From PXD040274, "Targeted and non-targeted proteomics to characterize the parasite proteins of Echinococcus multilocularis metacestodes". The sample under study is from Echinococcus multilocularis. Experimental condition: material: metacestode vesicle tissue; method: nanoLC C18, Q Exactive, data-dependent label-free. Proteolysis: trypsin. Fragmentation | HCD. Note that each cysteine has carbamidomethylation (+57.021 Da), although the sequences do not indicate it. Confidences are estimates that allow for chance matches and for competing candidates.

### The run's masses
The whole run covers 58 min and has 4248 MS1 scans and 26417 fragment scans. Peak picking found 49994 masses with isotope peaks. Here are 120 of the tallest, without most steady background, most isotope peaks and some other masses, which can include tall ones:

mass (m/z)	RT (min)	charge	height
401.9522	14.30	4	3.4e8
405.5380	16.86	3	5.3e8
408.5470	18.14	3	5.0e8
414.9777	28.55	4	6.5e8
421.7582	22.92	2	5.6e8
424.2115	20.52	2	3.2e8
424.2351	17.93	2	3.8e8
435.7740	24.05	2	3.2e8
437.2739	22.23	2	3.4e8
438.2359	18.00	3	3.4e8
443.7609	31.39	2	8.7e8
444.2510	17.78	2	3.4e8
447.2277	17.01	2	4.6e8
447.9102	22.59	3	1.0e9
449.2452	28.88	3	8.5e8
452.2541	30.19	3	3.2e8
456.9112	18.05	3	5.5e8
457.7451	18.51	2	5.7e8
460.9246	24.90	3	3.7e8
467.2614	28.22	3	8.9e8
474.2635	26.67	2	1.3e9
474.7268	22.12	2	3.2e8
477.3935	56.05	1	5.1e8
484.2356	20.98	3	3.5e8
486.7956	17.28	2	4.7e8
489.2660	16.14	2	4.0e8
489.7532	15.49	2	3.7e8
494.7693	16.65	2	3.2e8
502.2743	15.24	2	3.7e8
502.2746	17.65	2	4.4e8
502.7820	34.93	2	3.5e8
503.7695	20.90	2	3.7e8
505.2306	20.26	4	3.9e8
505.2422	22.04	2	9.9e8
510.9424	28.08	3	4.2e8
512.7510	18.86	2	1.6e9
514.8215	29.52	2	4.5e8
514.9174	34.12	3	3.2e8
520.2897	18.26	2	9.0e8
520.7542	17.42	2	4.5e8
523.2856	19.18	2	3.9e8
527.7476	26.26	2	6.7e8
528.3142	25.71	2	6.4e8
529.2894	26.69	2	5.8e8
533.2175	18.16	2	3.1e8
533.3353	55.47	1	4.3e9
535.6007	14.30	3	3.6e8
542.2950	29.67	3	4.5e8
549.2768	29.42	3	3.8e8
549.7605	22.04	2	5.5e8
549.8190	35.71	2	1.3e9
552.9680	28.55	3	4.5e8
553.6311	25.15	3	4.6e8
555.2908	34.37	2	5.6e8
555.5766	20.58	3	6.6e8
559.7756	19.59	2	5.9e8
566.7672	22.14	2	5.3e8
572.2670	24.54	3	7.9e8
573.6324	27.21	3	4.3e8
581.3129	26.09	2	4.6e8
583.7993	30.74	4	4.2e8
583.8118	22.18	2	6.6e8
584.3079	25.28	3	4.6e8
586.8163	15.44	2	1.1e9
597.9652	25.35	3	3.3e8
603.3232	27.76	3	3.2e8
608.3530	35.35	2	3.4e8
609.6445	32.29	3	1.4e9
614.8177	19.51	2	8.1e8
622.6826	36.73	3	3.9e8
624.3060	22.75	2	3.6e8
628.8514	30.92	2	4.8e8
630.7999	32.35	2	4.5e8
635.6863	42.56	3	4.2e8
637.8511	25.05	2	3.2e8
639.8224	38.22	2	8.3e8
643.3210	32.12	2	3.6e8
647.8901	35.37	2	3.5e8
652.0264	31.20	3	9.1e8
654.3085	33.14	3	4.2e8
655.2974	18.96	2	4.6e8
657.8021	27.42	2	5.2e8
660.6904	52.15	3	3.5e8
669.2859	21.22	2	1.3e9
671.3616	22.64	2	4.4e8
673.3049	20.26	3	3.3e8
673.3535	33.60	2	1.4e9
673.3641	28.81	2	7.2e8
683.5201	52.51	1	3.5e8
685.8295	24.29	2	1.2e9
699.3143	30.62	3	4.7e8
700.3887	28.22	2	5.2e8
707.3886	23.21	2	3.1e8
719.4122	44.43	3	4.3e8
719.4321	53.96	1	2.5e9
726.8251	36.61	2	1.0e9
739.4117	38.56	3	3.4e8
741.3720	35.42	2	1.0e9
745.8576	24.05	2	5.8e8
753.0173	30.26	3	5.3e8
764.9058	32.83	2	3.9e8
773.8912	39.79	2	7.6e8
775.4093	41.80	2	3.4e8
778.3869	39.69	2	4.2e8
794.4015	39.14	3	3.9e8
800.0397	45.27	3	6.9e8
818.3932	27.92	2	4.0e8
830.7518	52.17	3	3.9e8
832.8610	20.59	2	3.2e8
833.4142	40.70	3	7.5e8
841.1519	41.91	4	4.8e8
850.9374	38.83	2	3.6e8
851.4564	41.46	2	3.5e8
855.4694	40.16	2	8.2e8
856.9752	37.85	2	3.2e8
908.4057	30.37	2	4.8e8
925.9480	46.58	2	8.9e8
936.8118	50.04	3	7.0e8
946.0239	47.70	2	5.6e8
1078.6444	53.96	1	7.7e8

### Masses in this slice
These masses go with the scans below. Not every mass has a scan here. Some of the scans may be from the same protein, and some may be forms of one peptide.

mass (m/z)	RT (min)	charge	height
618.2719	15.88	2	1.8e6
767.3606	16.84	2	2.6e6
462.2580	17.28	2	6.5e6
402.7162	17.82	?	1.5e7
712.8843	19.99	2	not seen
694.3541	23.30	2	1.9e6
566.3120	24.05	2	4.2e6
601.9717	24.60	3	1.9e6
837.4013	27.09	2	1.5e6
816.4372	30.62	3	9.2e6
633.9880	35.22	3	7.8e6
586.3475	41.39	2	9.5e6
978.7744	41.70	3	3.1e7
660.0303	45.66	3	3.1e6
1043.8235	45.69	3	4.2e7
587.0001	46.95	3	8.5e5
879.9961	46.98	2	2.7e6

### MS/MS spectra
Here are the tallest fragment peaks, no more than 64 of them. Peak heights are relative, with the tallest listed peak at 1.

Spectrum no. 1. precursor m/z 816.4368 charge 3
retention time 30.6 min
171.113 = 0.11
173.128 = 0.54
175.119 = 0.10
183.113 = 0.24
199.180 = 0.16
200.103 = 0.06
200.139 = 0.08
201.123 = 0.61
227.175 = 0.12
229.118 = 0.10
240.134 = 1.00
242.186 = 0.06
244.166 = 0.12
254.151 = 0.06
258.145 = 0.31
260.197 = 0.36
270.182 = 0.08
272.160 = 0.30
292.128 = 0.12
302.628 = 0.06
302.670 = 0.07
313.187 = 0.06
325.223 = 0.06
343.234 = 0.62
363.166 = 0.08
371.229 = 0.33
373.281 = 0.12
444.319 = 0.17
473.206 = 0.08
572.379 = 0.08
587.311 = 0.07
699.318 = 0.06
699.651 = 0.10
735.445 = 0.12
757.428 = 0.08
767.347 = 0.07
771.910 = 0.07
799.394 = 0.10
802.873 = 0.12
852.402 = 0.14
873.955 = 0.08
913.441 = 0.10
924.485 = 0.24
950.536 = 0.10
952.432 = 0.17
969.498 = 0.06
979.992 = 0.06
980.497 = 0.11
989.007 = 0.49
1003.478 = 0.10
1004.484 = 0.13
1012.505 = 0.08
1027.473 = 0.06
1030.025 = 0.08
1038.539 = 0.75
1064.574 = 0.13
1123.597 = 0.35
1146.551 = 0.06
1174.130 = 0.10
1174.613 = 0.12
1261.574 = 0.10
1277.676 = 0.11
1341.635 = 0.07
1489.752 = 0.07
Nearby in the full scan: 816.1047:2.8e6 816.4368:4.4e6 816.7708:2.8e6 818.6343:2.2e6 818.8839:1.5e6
What each peak is: 260.197 is y2 | 373.281 is y3 | 444.319 is y4 | 572.379 is y5 | 735.445 is y6 | 950.536 is y8 | 1064.574 is y9 | 1277.676 is y11 | 1489.752 is y13 | 873.955 is y15(2+) | 924.485 is y16(2+) | 989.007 is y17(2+) | 1038.539 is y18(2+) | 1123.597 is y20(2+) | 201.123 is b2 | 258.145 is b3 | 371.229 is b4 | 242.186 is y2-18 | 979.992 is y17-18(2+) | 980.497 is y17-17(2+) | 1030.025 is y18-17(2+) | 183.113 is b2-18 | 240.134 is b3-18 | 173.128 is a2 | 343.234 is a4 | 171.113 is internal GI | 199.180 is internal II-28 | 200.103 is internal QA | 227.175 is internal II | 229.118 is internal VE | 254.151 is internal TGI-18 | 270.182 is internal GIV | 272.160 is internal TGI | 292.128 is internal QY | 313.187 is internal QAI | 363.166 is internal YQA
Candidates, best first:
1) VTGIVETTRPDNVNSQYQAIIK selected as M+1 (near certain)

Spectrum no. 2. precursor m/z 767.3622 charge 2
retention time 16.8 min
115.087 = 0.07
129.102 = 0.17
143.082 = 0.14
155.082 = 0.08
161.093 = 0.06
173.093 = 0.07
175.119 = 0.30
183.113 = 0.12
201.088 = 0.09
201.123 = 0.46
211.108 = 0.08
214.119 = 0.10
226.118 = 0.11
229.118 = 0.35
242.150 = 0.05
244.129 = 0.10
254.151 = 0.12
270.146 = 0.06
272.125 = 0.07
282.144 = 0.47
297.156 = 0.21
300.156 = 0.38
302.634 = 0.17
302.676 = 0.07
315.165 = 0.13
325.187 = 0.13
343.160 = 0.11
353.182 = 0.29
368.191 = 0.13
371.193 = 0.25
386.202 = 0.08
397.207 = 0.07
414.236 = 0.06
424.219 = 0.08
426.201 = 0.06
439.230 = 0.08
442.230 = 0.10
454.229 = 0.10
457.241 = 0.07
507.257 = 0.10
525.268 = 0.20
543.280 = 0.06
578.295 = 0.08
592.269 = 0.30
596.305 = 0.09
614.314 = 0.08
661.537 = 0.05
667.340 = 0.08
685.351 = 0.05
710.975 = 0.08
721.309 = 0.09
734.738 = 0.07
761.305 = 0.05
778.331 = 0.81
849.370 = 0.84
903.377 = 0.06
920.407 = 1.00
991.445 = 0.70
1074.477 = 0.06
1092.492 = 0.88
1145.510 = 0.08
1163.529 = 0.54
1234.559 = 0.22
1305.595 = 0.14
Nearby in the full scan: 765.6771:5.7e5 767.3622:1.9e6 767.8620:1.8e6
What each peak is: 175.119 is y1 | 592.269 is y5 | 721.309 is y6 | 778.331 is y7 | 849.370 is y8 | 920.407 is y9 | 991.445 is y10 | 1092.492 is y11 | 1163.529 is y12 | 1234.559 is y13 | 1305.595 is y14 | 229.118 is b2 | 300.156 is b3 | 371.193 is b4 | 442.230 is b5 | 543.280 is b6 | 614.314 is b7 | 685.351 is b8 | 761.305 is y7-17 | 903.377 is y9-17 | 1074.477 is y11-18 | 1145.510 is y12-18 | 211.108 is b2-18 | 282.144 is b3-18 | 353.182 is b4-18 | 424.219 is b5-18 | 525.268 is b6-18 | 596.305 is b7-18 | 667.340 is b8-18 | 201.123 is a2 | 414.236 is a5 | 115.087 is internal AA-28 | 143.082 is internal AA | 155.082 is internal AT-18 | 173.093 is internal AT | 214.119 is internal AAA | 226.118 is internal AAT-18 | 242.150 is internal VAA | 244.129 is internal AAT | 315.165 is internal AAAT
Candidates, best first:
1) EVAAATAAAGESNSER (near certain)

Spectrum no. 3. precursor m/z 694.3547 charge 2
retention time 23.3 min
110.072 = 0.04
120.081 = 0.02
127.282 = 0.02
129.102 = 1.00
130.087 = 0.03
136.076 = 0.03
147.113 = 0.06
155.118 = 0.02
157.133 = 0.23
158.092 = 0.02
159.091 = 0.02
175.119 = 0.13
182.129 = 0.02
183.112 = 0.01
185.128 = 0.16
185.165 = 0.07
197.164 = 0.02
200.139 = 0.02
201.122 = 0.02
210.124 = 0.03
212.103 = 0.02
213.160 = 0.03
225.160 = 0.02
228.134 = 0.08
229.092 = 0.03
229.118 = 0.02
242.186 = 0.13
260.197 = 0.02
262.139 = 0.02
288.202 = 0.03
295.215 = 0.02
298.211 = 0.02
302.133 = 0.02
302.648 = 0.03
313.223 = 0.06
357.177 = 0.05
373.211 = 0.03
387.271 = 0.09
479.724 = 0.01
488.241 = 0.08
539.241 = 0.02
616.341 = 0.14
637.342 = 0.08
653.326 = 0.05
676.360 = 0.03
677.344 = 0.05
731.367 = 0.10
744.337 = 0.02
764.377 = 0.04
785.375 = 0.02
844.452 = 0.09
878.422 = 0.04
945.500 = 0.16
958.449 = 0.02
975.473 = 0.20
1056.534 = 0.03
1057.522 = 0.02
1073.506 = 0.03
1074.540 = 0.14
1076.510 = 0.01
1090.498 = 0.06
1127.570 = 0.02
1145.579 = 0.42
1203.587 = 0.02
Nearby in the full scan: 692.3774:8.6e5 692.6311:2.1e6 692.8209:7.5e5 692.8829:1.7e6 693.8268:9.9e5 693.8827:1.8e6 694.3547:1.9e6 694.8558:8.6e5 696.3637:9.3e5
What each peak is: 147.113 is y1 | 260.197 is y2 | 677.344 is y6 | 764.377 is y7 | 878.422 is y8 | 975.473 is y9 | 488.241 is y9(2+) | 1090.498 is y10 | 1203.587 is y11 | 185.128 is b2 | 298.211 is b3 | 129.102 is y1-18 | 130.087 is y1-17 | 958.449 is y9-17 | 479.724 is y9-17(2+) | 157.133 is a2
Candidates, best first:
1) AIIDPNSSNESLK (near certain)
Likely co-fragmented peptide: LKAETIDNDVIR (2+), giving 175.119 is y1 | 242.186 is b2 | 288.202 is y2 | 313.223 is b3 | 387.271 is y3 | 616.341 is y5 | 731.367 is y6 | 844.452 is y7 | 945.500 is y8 | 1074.540 is y9 | 1145.579 is y10

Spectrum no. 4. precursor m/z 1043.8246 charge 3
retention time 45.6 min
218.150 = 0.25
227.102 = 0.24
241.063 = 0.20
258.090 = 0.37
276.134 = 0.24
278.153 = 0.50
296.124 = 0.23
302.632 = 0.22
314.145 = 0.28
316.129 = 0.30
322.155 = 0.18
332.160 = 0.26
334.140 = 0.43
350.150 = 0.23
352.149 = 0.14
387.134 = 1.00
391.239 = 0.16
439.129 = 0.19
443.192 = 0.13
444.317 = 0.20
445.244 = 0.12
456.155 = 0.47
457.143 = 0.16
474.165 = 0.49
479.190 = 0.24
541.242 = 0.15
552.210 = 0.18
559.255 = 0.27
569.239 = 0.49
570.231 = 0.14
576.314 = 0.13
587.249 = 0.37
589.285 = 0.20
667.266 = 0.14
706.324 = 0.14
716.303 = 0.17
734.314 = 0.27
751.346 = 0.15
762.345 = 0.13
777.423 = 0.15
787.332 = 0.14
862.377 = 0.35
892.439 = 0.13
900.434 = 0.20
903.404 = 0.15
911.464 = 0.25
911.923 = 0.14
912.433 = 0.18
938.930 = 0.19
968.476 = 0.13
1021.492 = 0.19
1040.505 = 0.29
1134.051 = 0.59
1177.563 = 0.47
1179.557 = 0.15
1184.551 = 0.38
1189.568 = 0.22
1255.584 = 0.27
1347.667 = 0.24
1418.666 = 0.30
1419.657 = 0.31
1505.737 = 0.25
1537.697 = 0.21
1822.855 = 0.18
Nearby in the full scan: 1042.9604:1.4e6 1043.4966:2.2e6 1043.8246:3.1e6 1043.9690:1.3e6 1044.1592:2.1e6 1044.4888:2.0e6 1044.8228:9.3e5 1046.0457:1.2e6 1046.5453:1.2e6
What each peak is: none
Candidates, best first: not identified
Part of the spectrum fits: STYWEYAYEDSMDLIAK (2+), giving 218.150 is y2 | 352.149 is b3 | 444.317 is y4 | 777.423 is y7 | 892.439 is y8 | 1021.492 is y9 | 1184.551 is y10 | 1255.584 is y11

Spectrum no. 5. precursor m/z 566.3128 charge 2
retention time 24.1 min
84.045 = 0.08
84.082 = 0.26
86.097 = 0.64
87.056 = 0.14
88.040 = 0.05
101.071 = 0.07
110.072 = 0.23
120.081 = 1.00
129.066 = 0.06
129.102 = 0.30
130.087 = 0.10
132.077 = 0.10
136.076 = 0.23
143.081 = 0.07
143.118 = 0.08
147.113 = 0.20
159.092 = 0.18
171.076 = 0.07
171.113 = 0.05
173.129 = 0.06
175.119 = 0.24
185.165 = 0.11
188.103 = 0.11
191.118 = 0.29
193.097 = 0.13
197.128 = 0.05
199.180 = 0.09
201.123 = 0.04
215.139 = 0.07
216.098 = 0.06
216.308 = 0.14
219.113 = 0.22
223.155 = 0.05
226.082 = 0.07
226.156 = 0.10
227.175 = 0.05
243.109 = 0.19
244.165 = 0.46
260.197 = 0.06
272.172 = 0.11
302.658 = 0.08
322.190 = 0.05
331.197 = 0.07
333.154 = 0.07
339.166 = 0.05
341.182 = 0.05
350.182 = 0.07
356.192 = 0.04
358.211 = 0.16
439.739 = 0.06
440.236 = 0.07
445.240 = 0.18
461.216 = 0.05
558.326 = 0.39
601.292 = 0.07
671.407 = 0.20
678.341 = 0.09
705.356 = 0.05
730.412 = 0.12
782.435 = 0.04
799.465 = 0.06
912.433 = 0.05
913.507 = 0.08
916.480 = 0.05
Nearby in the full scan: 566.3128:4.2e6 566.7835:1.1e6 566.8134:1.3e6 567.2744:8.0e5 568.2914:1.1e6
What each peak is: 147.113 is y1 | 244.165 is y2 | 358.211 is y3 | 445.240 is y4 | 558.326 is y5 | 671.407 is y6 | 799.465 is y7 | 913.507 is y8 | 219.113 is b2 | 333.154 is b3 | 461.216 is b4 | 129.102 is y1-18 | 130.087 is y1-17 | 226.156 is y2-18 | 341.182 is y3-17 | 782.435 is y7-17 | 191.118 is a2 | 173.129 is internal LS-28 | 199.180 is internal IL-28 | 201.123 is internal LS | 227.175 is internal IL | 243.109 is internal NQ | 356.192 is internal NQI | 84.045 is imm(Q-17) | 84.082 is imm(K-17) | 86.097 is imm(L/I) | 87.056 is imm(N) | 101.071 is imm(Q) | 120.081 is imm(F)
Candidates, best first:
1) FANQILSNPK (near certain)

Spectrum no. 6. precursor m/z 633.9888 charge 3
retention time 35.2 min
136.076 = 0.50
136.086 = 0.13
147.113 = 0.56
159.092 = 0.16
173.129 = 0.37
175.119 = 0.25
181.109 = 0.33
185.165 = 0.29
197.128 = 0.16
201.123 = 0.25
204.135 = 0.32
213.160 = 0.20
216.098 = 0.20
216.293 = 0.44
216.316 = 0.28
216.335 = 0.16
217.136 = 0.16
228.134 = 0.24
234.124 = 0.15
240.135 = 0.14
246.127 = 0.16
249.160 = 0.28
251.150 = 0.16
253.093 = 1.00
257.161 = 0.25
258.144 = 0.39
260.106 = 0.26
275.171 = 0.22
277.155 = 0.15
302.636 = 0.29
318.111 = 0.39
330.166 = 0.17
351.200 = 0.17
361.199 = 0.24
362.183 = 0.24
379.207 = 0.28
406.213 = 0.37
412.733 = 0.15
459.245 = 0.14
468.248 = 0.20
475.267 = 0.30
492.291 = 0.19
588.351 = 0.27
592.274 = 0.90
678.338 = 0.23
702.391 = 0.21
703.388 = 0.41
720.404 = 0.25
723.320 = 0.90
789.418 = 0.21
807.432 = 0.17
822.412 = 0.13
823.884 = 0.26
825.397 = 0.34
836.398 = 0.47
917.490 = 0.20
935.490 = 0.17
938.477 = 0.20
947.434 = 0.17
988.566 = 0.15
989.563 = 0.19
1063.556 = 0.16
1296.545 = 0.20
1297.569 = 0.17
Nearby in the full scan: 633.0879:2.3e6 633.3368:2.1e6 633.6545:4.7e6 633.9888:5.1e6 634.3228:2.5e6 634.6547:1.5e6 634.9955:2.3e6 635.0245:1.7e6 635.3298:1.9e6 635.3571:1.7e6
What each peak is: 147.113 is y1 | 275.171 is y2 | 406.213 is y3 | 592.274 is y5 | 723.320 is y6 | 836.398 is y7 | 379.207 is b3 | 492.291 is b4 | 720.404 is b6 | 807.432 is b7 | 935.490 is b8 | 468.248 is b8(2+) | 1063.556 is b9 | 257.161 is y2-18 | 258.144 is y2-17 | 947.434 is y8-17 | 361.199 is b3-18 | 362.183 is b3-17 | 475.267 is b4-17 | 588.351 is b5-17 | 702.391 is b6-18 | 789.418 is b7-18 | 917.490 is b8-18 | 459.245 is b8-18(2+) | 216.098 is internal SQ | 251.150 is internal LH | 260.106 is internal MQ | 318.111 is internal MGE | 703.388 is b6-18 13C
Candidates, best first:
1) QLHLLDSQQLMGEMQK selected as M+1 (near certain)

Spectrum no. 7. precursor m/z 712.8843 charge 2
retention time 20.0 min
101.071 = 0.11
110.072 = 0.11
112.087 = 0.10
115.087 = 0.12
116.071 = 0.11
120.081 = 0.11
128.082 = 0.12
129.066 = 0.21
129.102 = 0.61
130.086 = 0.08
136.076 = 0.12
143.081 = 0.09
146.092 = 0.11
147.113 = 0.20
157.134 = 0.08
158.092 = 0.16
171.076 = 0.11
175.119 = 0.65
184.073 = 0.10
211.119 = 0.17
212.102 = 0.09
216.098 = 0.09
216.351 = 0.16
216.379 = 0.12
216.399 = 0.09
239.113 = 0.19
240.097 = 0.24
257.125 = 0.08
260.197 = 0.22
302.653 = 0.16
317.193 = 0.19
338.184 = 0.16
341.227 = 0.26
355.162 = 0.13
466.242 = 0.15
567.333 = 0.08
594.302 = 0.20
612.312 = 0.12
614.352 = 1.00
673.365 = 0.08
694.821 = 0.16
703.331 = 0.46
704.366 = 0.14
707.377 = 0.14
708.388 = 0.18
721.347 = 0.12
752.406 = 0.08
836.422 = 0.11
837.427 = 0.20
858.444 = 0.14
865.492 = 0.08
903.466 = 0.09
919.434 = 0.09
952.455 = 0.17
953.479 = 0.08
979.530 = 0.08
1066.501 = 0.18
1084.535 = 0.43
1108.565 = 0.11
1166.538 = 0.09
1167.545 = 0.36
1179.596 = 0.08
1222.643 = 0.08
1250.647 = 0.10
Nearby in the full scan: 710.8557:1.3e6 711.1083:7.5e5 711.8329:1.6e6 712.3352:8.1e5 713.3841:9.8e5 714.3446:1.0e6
What each peak is: 175.119 is y1 | 317.193 is y3 | 673.365 is y6 | 858.444 is y8 | 1084.535 is y10 | 341.227 is b3 | 567.333 is b5 | 752.406 is b7 | 865.492 is b8 | 979.530 is b9 | 1108.565 is b10 | 1179.596 is b11 | 1250.647 is b12 | 158.092 is y1-17 | 1222.643 is y11-18 | 612.312 is y11-17(2+) | 157.134 is a2 | 704.366 is parent-17(2+) | 112.087 is imm(R-17)
Candidates, best first:
1) LARPENALNEAAR (near certain)
Likely co-fragmented peptide: QQTNDELQQYR (2+), giving 257.125 is b2 | 338.184 is y2 | 466.242 is y3 | 594.302 is y4 | 836.422 is y6 | 1166.538 is y9

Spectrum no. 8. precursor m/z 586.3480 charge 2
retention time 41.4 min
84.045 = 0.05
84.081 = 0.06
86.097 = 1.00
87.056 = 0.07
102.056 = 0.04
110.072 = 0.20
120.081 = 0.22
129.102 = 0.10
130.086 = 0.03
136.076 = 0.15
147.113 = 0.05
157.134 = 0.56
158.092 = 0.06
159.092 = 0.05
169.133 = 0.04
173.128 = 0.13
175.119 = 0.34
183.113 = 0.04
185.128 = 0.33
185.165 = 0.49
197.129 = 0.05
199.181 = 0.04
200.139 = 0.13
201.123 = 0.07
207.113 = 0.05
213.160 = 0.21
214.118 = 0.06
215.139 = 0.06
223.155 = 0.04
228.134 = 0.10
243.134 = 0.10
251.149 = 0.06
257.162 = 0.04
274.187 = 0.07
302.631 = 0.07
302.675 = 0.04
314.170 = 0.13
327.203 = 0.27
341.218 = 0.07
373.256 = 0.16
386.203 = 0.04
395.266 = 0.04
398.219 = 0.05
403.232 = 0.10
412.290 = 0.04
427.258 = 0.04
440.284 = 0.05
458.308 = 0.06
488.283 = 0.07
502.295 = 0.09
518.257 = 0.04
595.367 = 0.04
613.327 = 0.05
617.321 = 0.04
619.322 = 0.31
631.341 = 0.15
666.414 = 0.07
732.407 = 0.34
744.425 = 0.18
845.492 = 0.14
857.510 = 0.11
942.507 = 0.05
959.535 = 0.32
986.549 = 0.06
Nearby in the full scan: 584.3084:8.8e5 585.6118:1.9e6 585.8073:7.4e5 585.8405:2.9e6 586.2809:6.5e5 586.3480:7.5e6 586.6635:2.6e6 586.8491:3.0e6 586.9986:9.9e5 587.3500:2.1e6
What each peak is: 175.119 is y1 | 274.187 is y2 | 373.256 is y3 | 488.283 is y4 | 619.322 is y5 | 732.407 is y6 | 845.492 is y7 | 959.535 is y8 | 213.160 is b2 | 327.203 is b3 | 440.284 is b4 | 158.092 is y1-17 | 257.162 is y2-17 | 942.507 is y8-17 | 185.165 is a2 | 412.290 is a4 | 200.139 is internal NL-28 | 214.118 is internal VN | 228.134 is internal NL | 314.170 is internal DVV | 341.218 is internal NLI | 86.097 is imm(L/I) | 87.056 is imm(N)
Candidates, best first:
1) LVNLIMDVVR (near certain)

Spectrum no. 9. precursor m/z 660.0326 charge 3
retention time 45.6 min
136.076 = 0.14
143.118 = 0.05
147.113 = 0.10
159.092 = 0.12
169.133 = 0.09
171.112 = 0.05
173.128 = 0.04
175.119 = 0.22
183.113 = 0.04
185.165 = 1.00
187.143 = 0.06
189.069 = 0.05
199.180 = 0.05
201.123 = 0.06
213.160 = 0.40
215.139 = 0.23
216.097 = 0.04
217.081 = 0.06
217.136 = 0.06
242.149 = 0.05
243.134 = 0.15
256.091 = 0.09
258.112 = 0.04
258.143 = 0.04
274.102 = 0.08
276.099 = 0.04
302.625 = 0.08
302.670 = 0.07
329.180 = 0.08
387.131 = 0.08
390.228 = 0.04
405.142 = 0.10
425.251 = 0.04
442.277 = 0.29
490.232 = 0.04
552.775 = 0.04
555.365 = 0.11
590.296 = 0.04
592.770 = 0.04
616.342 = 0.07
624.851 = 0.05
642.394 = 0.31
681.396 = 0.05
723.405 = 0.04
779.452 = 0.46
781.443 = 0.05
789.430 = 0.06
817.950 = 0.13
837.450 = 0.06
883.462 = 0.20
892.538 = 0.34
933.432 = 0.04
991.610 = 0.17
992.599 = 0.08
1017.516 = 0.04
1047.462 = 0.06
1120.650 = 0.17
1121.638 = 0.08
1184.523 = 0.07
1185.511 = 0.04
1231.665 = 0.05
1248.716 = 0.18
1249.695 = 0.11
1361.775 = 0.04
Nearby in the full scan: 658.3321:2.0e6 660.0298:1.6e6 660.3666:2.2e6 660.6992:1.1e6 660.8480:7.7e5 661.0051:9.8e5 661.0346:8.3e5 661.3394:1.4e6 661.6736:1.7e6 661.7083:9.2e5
What each peak is: 175.119 is y1 | 442.277 is y4 | 555.365 is y5 | 642.394 is y6 | 779.452 is y7 | 390.228 is y7(2+) | 892.538 is y8 | 991.610 is y9 | 1120.650 is y10 | 1248.716 is y11 | 624.851 is y11(2+) | 1361.775 is y12 | 681.396 is y12(2+) | 789.430 is y14(2+) | 817.950 is y15(2+) | 883.462 is y16(2+) | 213.160 is b2 | 425.251 is y4-17 | 1231.665 is y11-17 | 616.342 is y11-17(2+) | 185.165 is a2 | 143.118 is internal AV-28 | 171.112 is internal AV | 173.128 is internal SL-28 | 183.113 is internal SL-18 | 189.069 is internal MG | 201.123 is internal SL | 215.139 is internal EI-28 | 217.081 is internal SE | 242.149 is internal IQ | 243.134 is internal EI | 256.091 is internal GSE-18 | 274.102 is internal GSE | 276.099 is internal MGS | 405.142 is internal MGSE
Candidates, best first:
1) VIMGSEIQEVLHSLPAVR (near certain)

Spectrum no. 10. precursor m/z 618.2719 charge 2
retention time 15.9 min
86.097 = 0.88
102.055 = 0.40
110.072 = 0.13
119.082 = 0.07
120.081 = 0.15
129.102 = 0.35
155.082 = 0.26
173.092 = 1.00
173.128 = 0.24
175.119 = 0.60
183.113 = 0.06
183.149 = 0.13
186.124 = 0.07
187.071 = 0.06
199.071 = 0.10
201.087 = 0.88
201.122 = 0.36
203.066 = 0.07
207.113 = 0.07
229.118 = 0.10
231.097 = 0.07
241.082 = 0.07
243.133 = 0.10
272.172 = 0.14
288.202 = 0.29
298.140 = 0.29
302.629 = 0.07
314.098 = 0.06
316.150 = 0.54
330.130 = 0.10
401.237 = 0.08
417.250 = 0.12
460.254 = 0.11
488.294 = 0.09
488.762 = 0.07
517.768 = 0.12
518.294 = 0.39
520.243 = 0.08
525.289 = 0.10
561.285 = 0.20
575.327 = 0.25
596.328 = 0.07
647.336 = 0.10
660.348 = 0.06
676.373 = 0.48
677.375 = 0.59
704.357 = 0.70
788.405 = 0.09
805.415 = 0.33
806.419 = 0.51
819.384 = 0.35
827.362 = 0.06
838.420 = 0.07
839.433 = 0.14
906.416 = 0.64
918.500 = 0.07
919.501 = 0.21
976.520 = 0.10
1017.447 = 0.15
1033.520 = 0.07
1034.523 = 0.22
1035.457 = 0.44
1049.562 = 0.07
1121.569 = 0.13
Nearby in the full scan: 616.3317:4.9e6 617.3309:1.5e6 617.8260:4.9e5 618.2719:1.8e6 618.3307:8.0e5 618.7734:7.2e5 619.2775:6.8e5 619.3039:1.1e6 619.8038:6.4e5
What each peak is: 175.119 is y1 | 288.202 is y2 | 417.250 is y3 | 518.294 is y4 | 647.336 is y5 | 704.357 is y6 | 819.384 is y7 | 906.416 is y8 | 1035.457 is y9 | 201.087 is b2 | 330.130 is b3 | 1017.447 is y9-18 | 173.092 is a2 | 187.071 is internal GE | 203.066 is internal SD | 231.097 is internal ET | 243.133 is internal EI | 86.097 is imm(L/I) | 102.055 is imm(E)
Candidates, best first:
1) AEESDGETEIR (near certain)
Likely co-fragmented peptide: LSDLETSANKR (2+), giving 201.122 is b2 | 316.150 is b3 | 488.294 is y4 | 575.327 is y5 | 676.373 is y6 | 805.415 is y7 | 918.500 is y8 | 1033.520 is y9

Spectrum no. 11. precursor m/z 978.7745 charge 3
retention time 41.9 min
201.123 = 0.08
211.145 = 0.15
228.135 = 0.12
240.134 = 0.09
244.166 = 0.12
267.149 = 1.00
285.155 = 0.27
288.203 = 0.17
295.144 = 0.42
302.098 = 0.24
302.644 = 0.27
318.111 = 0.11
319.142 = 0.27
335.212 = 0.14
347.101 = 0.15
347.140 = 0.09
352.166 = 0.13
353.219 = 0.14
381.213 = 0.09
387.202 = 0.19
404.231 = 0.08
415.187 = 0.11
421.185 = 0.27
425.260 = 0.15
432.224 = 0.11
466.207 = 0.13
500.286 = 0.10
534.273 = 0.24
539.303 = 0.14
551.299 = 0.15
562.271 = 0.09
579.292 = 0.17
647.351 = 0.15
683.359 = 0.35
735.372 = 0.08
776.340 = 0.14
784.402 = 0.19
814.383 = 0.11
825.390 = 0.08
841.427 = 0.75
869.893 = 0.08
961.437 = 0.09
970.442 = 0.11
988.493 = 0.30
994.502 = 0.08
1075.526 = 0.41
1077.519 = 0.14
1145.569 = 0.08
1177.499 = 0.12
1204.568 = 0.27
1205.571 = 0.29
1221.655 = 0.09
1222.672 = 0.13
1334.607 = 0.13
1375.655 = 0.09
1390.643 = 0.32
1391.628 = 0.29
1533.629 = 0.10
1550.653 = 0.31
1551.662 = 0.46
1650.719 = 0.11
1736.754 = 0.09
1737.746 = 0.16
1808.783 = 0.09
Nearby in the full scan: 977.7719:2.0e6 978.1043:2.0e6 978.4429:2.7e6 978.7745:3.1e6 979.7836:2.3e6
What each peak is: none
Candidates, best first: none found

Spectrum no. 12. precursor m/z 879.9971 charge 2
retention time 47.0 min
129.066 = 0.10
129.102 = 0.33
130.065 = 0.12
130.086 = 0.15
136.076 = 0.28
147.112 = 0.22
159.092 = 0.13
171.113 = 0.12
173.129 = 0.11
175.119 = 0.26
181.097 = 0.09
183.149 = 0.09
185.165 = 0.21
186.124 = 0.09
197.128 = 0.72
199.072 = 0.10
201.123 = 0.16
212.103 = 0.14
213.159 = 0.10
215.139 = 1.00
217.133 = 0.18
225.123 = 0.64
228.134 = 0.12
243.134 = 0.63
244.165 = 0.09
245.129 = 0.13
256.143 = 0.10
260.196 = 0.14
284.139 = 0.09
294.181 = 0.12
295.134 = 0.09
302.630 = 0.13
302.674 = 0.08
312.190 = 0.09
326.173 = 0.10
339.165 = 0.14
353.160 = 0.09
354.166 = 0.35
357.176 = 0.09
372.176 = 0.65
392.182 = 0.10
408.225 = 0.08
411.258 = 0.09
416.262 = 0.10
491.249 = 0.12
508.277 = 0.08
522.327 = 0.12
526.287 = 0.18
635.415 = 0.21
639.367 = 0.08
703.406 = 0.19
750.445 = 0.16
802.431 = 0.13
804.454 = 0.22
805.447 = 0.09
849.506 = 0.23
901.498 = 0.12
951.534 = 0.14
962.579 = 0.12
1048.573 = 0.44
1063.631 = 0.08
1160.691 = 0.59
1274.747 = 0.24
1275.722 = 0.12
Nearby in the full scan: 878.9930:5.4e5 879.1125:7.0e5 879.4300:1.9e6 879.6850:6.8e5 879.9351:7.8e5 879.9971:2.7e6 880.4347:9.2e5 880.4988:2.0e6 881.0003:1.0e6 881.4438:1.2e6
What each peak is: 147.112 is y1 | 260.196 is y2 | 522.327 is y4 | 635.415 is y5 | 750.445 is y6 | 849.506 is y7 | 962.579 is y8 | 1063.631 is y9 | 1160.691 is y10 | 1274.747 is y11 | 243.134 is b2 | 372.176 is b3 | 129.102 is y1-18 | 130.086 is y1-17 | 225.123 is b2-18 | 354.166 is b3-18 | 215.139 is a2 | 185.165 is internal IV-28 | 212.103 is internal NP | 213.159 is internal IV | 228.134 is internal IN | 294.181 is internal PTI-18 | 312.190 is internal PTI | 339.165 is internal EIN-18 | 357.176 is internal EIN | 392.182 is internal DLY | 411.258 is internal PTIV | 491.249 is internal VDLY | 526.287 is internal PTIVD | 639.367 is internal PTIVDL | 136.076 is imm(Y)
Candidates, best first:
1) EIEINPTIVDLYVLK (near certain)

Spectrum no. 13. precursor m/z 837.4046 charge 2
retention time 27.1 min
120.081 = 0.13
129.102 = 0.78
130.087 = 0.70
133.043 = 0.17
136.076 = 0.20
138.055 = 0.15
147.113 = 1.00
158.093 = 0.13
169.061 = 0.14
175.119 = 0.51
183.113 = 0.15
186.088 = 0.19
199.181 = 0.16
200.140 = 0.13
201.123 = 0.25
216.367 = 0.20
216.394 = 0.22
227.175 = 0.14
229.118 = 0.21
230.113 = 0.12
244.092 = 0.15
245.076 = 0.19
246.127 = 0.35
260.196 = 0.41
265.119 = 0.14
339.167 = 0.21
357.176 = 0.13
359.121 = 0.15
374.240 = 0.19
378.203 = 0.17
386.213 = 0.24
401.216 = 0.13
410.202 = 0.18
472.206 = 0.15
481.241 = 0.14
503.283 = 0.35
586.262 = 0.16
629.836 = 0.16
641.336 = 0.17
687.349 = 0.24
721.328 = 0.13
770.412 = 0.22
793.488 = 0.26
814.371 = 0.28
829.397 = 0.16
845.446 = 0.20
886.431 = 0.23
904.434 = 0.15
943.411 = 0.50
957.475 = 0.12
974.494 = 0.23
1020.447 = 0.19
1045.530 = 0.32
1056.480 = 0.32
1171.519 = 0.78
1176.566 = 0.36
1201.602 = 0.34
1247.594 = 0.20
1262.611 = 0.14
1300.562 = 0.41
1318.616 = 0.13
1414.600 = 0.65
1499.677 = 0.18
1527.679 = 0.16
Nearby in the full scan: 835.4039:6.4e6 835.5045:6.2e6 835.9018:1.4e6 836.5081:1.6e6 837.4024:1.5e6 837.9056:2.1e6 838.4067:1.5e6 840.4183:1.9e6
What each peak is: 147.113 is y1 | 260.196 is y2 | 374.240 is y3 | 503.283 is y4 | 629.836 is y10(2+) | 687.349 is y11(2+) | 186.088 is b2 | 814.371 is b7 | 943.411 is b8 | 472.206 is b8(2+) | 1056.480 is b9 | 1171.519 is b10 | 586.262 is b10(2+) | 1300.562 is b11 | 1414.600 is b12 | 1527.679 is b13 | 129.102 is y1-18 | 130.087 is y1-17 | 169.061 is b2-17 | 158.093 is a2 | 201.123 is internal LD-28 | 229.118 is internal LD | 244.092 is internal EN | 245.076 is internal DE | 339.167 is internal ENI-18 | 357.176 is internal ENI | 359.121 is internal DEN
Candidates, best first:
1) ANDDRLEELDENIK (near certain)

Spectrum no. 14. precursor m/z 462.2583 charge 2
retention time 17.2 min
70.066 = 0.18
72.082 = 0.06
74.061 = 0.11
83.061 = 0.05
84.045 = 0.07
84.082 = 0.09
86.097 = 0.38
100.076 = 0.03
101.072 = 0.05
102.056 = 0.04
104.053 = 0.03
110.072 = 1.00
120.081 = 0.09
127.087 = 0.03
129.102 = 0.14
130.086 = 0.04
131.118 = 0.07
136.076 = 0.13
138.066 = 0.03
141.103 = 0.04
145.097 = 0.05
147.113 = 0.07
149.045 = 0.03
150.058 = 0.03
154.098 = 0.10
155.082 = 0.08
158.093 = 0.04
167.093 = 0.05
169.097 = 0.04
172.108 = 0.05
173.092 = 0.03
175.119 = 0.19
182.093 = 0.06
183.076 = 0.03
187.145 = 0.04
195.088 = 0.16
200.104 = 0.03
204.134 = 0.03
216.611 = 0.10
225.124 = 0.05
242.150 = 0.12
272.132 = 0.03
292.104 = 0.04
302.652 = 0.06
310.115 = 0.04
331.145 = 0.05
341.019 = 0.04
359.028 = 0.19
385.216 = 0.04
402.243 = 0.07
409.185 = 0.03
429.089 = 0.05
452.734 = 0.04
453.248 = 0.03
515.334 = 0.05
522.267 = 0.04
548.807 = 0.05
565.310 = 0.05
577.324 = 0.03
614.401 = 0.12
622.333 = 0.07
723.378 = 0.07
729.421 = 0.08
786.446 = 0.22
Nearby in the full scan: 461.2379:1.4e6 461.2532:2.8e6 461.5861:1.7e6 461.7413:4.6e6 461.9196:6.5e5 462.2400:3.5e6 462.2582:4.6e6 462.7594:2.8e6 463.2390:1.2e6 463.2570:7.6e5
What each peak is: 175.119 is y1 | 402.243 is y3 | 515.334 is y4 | 614.401 is y5 | 729.421 is y6 | 786.446 is y7 | 195.088 is b2 | 310.115 is b3 | 409.185 is b4 | 522.267 is b5 | 158.093 is y1-17 | 272.132 is y2-17 | 385.216 is y3-17 | 292.104 is b3-18 | 167.093 is a2 | 453.248 is parent-18(2+) | 72.082 is imm(V) | 86.097 is imm(L/I) | 110.072 is imm(H)
Candidates, best first:
1) HGDVLLNR (near certain)

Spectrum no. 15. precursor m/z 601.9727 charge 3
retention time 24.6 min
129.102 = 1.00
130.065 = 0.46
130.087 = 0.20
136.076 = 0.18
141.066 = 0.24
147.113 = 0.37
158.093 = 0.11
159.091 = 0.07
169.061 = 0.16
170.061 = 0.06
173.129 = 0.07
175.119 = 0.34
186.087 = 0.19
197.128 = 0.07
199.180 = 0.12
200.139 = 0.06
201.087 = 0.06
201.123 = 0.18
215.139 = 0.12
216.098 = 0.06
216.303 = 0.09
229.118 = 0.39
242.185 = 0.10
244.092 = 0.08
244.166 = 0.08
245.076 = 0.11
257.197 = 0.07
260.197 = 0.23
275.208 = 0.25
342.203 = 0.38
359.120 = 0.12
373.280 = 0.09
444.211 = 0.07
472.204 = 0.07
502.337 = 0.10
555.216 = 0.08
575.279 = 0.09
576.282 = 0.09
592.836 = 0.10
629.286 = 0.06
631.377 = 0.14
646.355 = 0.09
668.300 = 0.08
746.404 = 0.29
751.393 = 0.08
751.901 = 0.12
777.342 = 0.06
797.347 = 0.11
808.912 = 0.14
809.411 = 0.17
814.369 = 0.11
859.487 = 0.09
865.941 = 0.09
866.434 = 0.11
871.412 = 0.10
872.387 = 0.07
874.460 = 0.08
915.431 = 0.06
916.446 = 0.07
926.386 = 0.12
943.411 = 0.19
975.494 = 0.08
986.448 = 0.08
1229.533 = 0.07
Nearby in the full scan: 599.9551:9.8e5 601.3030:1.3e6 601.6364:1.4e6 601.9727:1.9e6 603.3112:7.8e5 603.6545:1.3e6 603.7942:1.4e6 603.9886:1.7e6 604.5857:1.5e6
What each peak is: 147.113 is y1 | 275.208 is y2 | 502.337 is y4 | 631.377 is y5 | 746.404 is y6 | 859.487 is y7 | 751.393 is y12(2+) | 808.912 is y13(2+) | 186.087 is b2 | 814.369 is b7 | 943.411 is b8 | 129.102 is y1-18 | 130.087 is y1-17 | 257.197 is y2-18 | 169.061 is b2-17 | 555.216 is b5-17 | 668.300 is b6-17 | 797.347 is b7-17 | 926.386 is b8-17 | 158.093 is a2 | 359.120 is internal DEN | 472.204 is internal LDEN | 751.901 is y12(2+) 13C | 809.411 is y13(2+) 13C
Candidates, best first:
1) ANDDRLEELDENIKK selected as M+2 (near certain)

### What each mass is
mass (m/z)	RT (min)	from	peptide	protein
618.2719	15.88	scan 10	AEESDGETEIR	26S proteasome non-ATPase regulatory subunit 6 (A0A068YI69)
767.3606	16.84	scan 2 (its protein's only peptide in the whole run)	EVAAATAAAGESNSER	Lysine specific demethylase 5B (A0A068Y6Q8) (rests on one peptide)
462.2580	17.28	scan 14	HGDVLLNR	26S proteasome non-ATPase regulatory subunit 6 (A0A068YI69)
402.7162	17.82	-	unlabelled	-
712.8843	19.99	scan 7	LARPENALNEAAR	N alpha acetyltransferase 15 NatA auxiliary (A0A068Y728)
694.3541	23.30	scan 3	AIIDPNSSNESLK	N alpha acetyltransferase 15 NatA auxiliary (A0A068Y728)
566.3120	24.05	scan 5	FANQILSNPK	N alpha acetyltransferase 15 NatA auxiliary (A0A068Y728)
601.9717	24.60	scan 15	ANDDRLEELDENIKK selected as M+2	26S proteasome non-ATPase regulatory subunit 6 (A0A068YI69)
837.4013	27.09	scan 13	ANDDRLEELDENIK	26S proteasome non-ATPase regulatory subunit 6 (A0A068YI69)
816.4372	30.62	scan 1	VTGIVETTRPDNVNSQYQAIIK selected as M+1	26S proteasome non-ATPase regulatory subunit 6 (A0A068YI69)
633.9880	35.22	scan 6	QLHLLDSQQLMGEMQK selected as M+1	26S proteasome non-ATPase regulatory subunit 6 (A0A068YI69)
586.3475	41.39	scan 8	LVNLIMDVVR	26S proteasome non-ATPase regulatory subunit 6 (A0A068YI69)
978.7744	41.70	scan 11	unlabelled	-
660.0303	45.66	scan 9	VIMGSEIQEVLHSLPAVR	26S proteasome non-ATPase regulatory subunit 6 (A0A068YI69)
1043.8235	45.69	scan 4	unlabelled	-
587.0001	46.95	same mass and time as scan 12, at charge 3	EIEINPTIVDLYVLK	N alpha acetyltransferase 15 NatA auxiliary (A0A068Y728)
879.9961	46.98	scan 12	EIEINPTIVDLYVLK	N alpha acetyltransferase 15 NatA auxiliary (A0A068Y728)

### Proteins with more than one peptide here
- Scans 1, 6, 8, 9, 10, 13, 14 and 15: 8 peptides of 26S proteasome non-ATPase regulatory subunit 6 (EmuJ_000960400, A0A068YI69). These scans cover residues 39-48, 62-103, 242-259 and 352-381 of its 391 residues.
- Scans 3, 5, 7 and 12: 4 peptides of N alpha acetyltransferase 15 NatA auxiliary (EmuJ_000817600, A0A068Y728). These scans cover residues 36-45, 429-443, 675-687 and 806-818 of its 975 residues.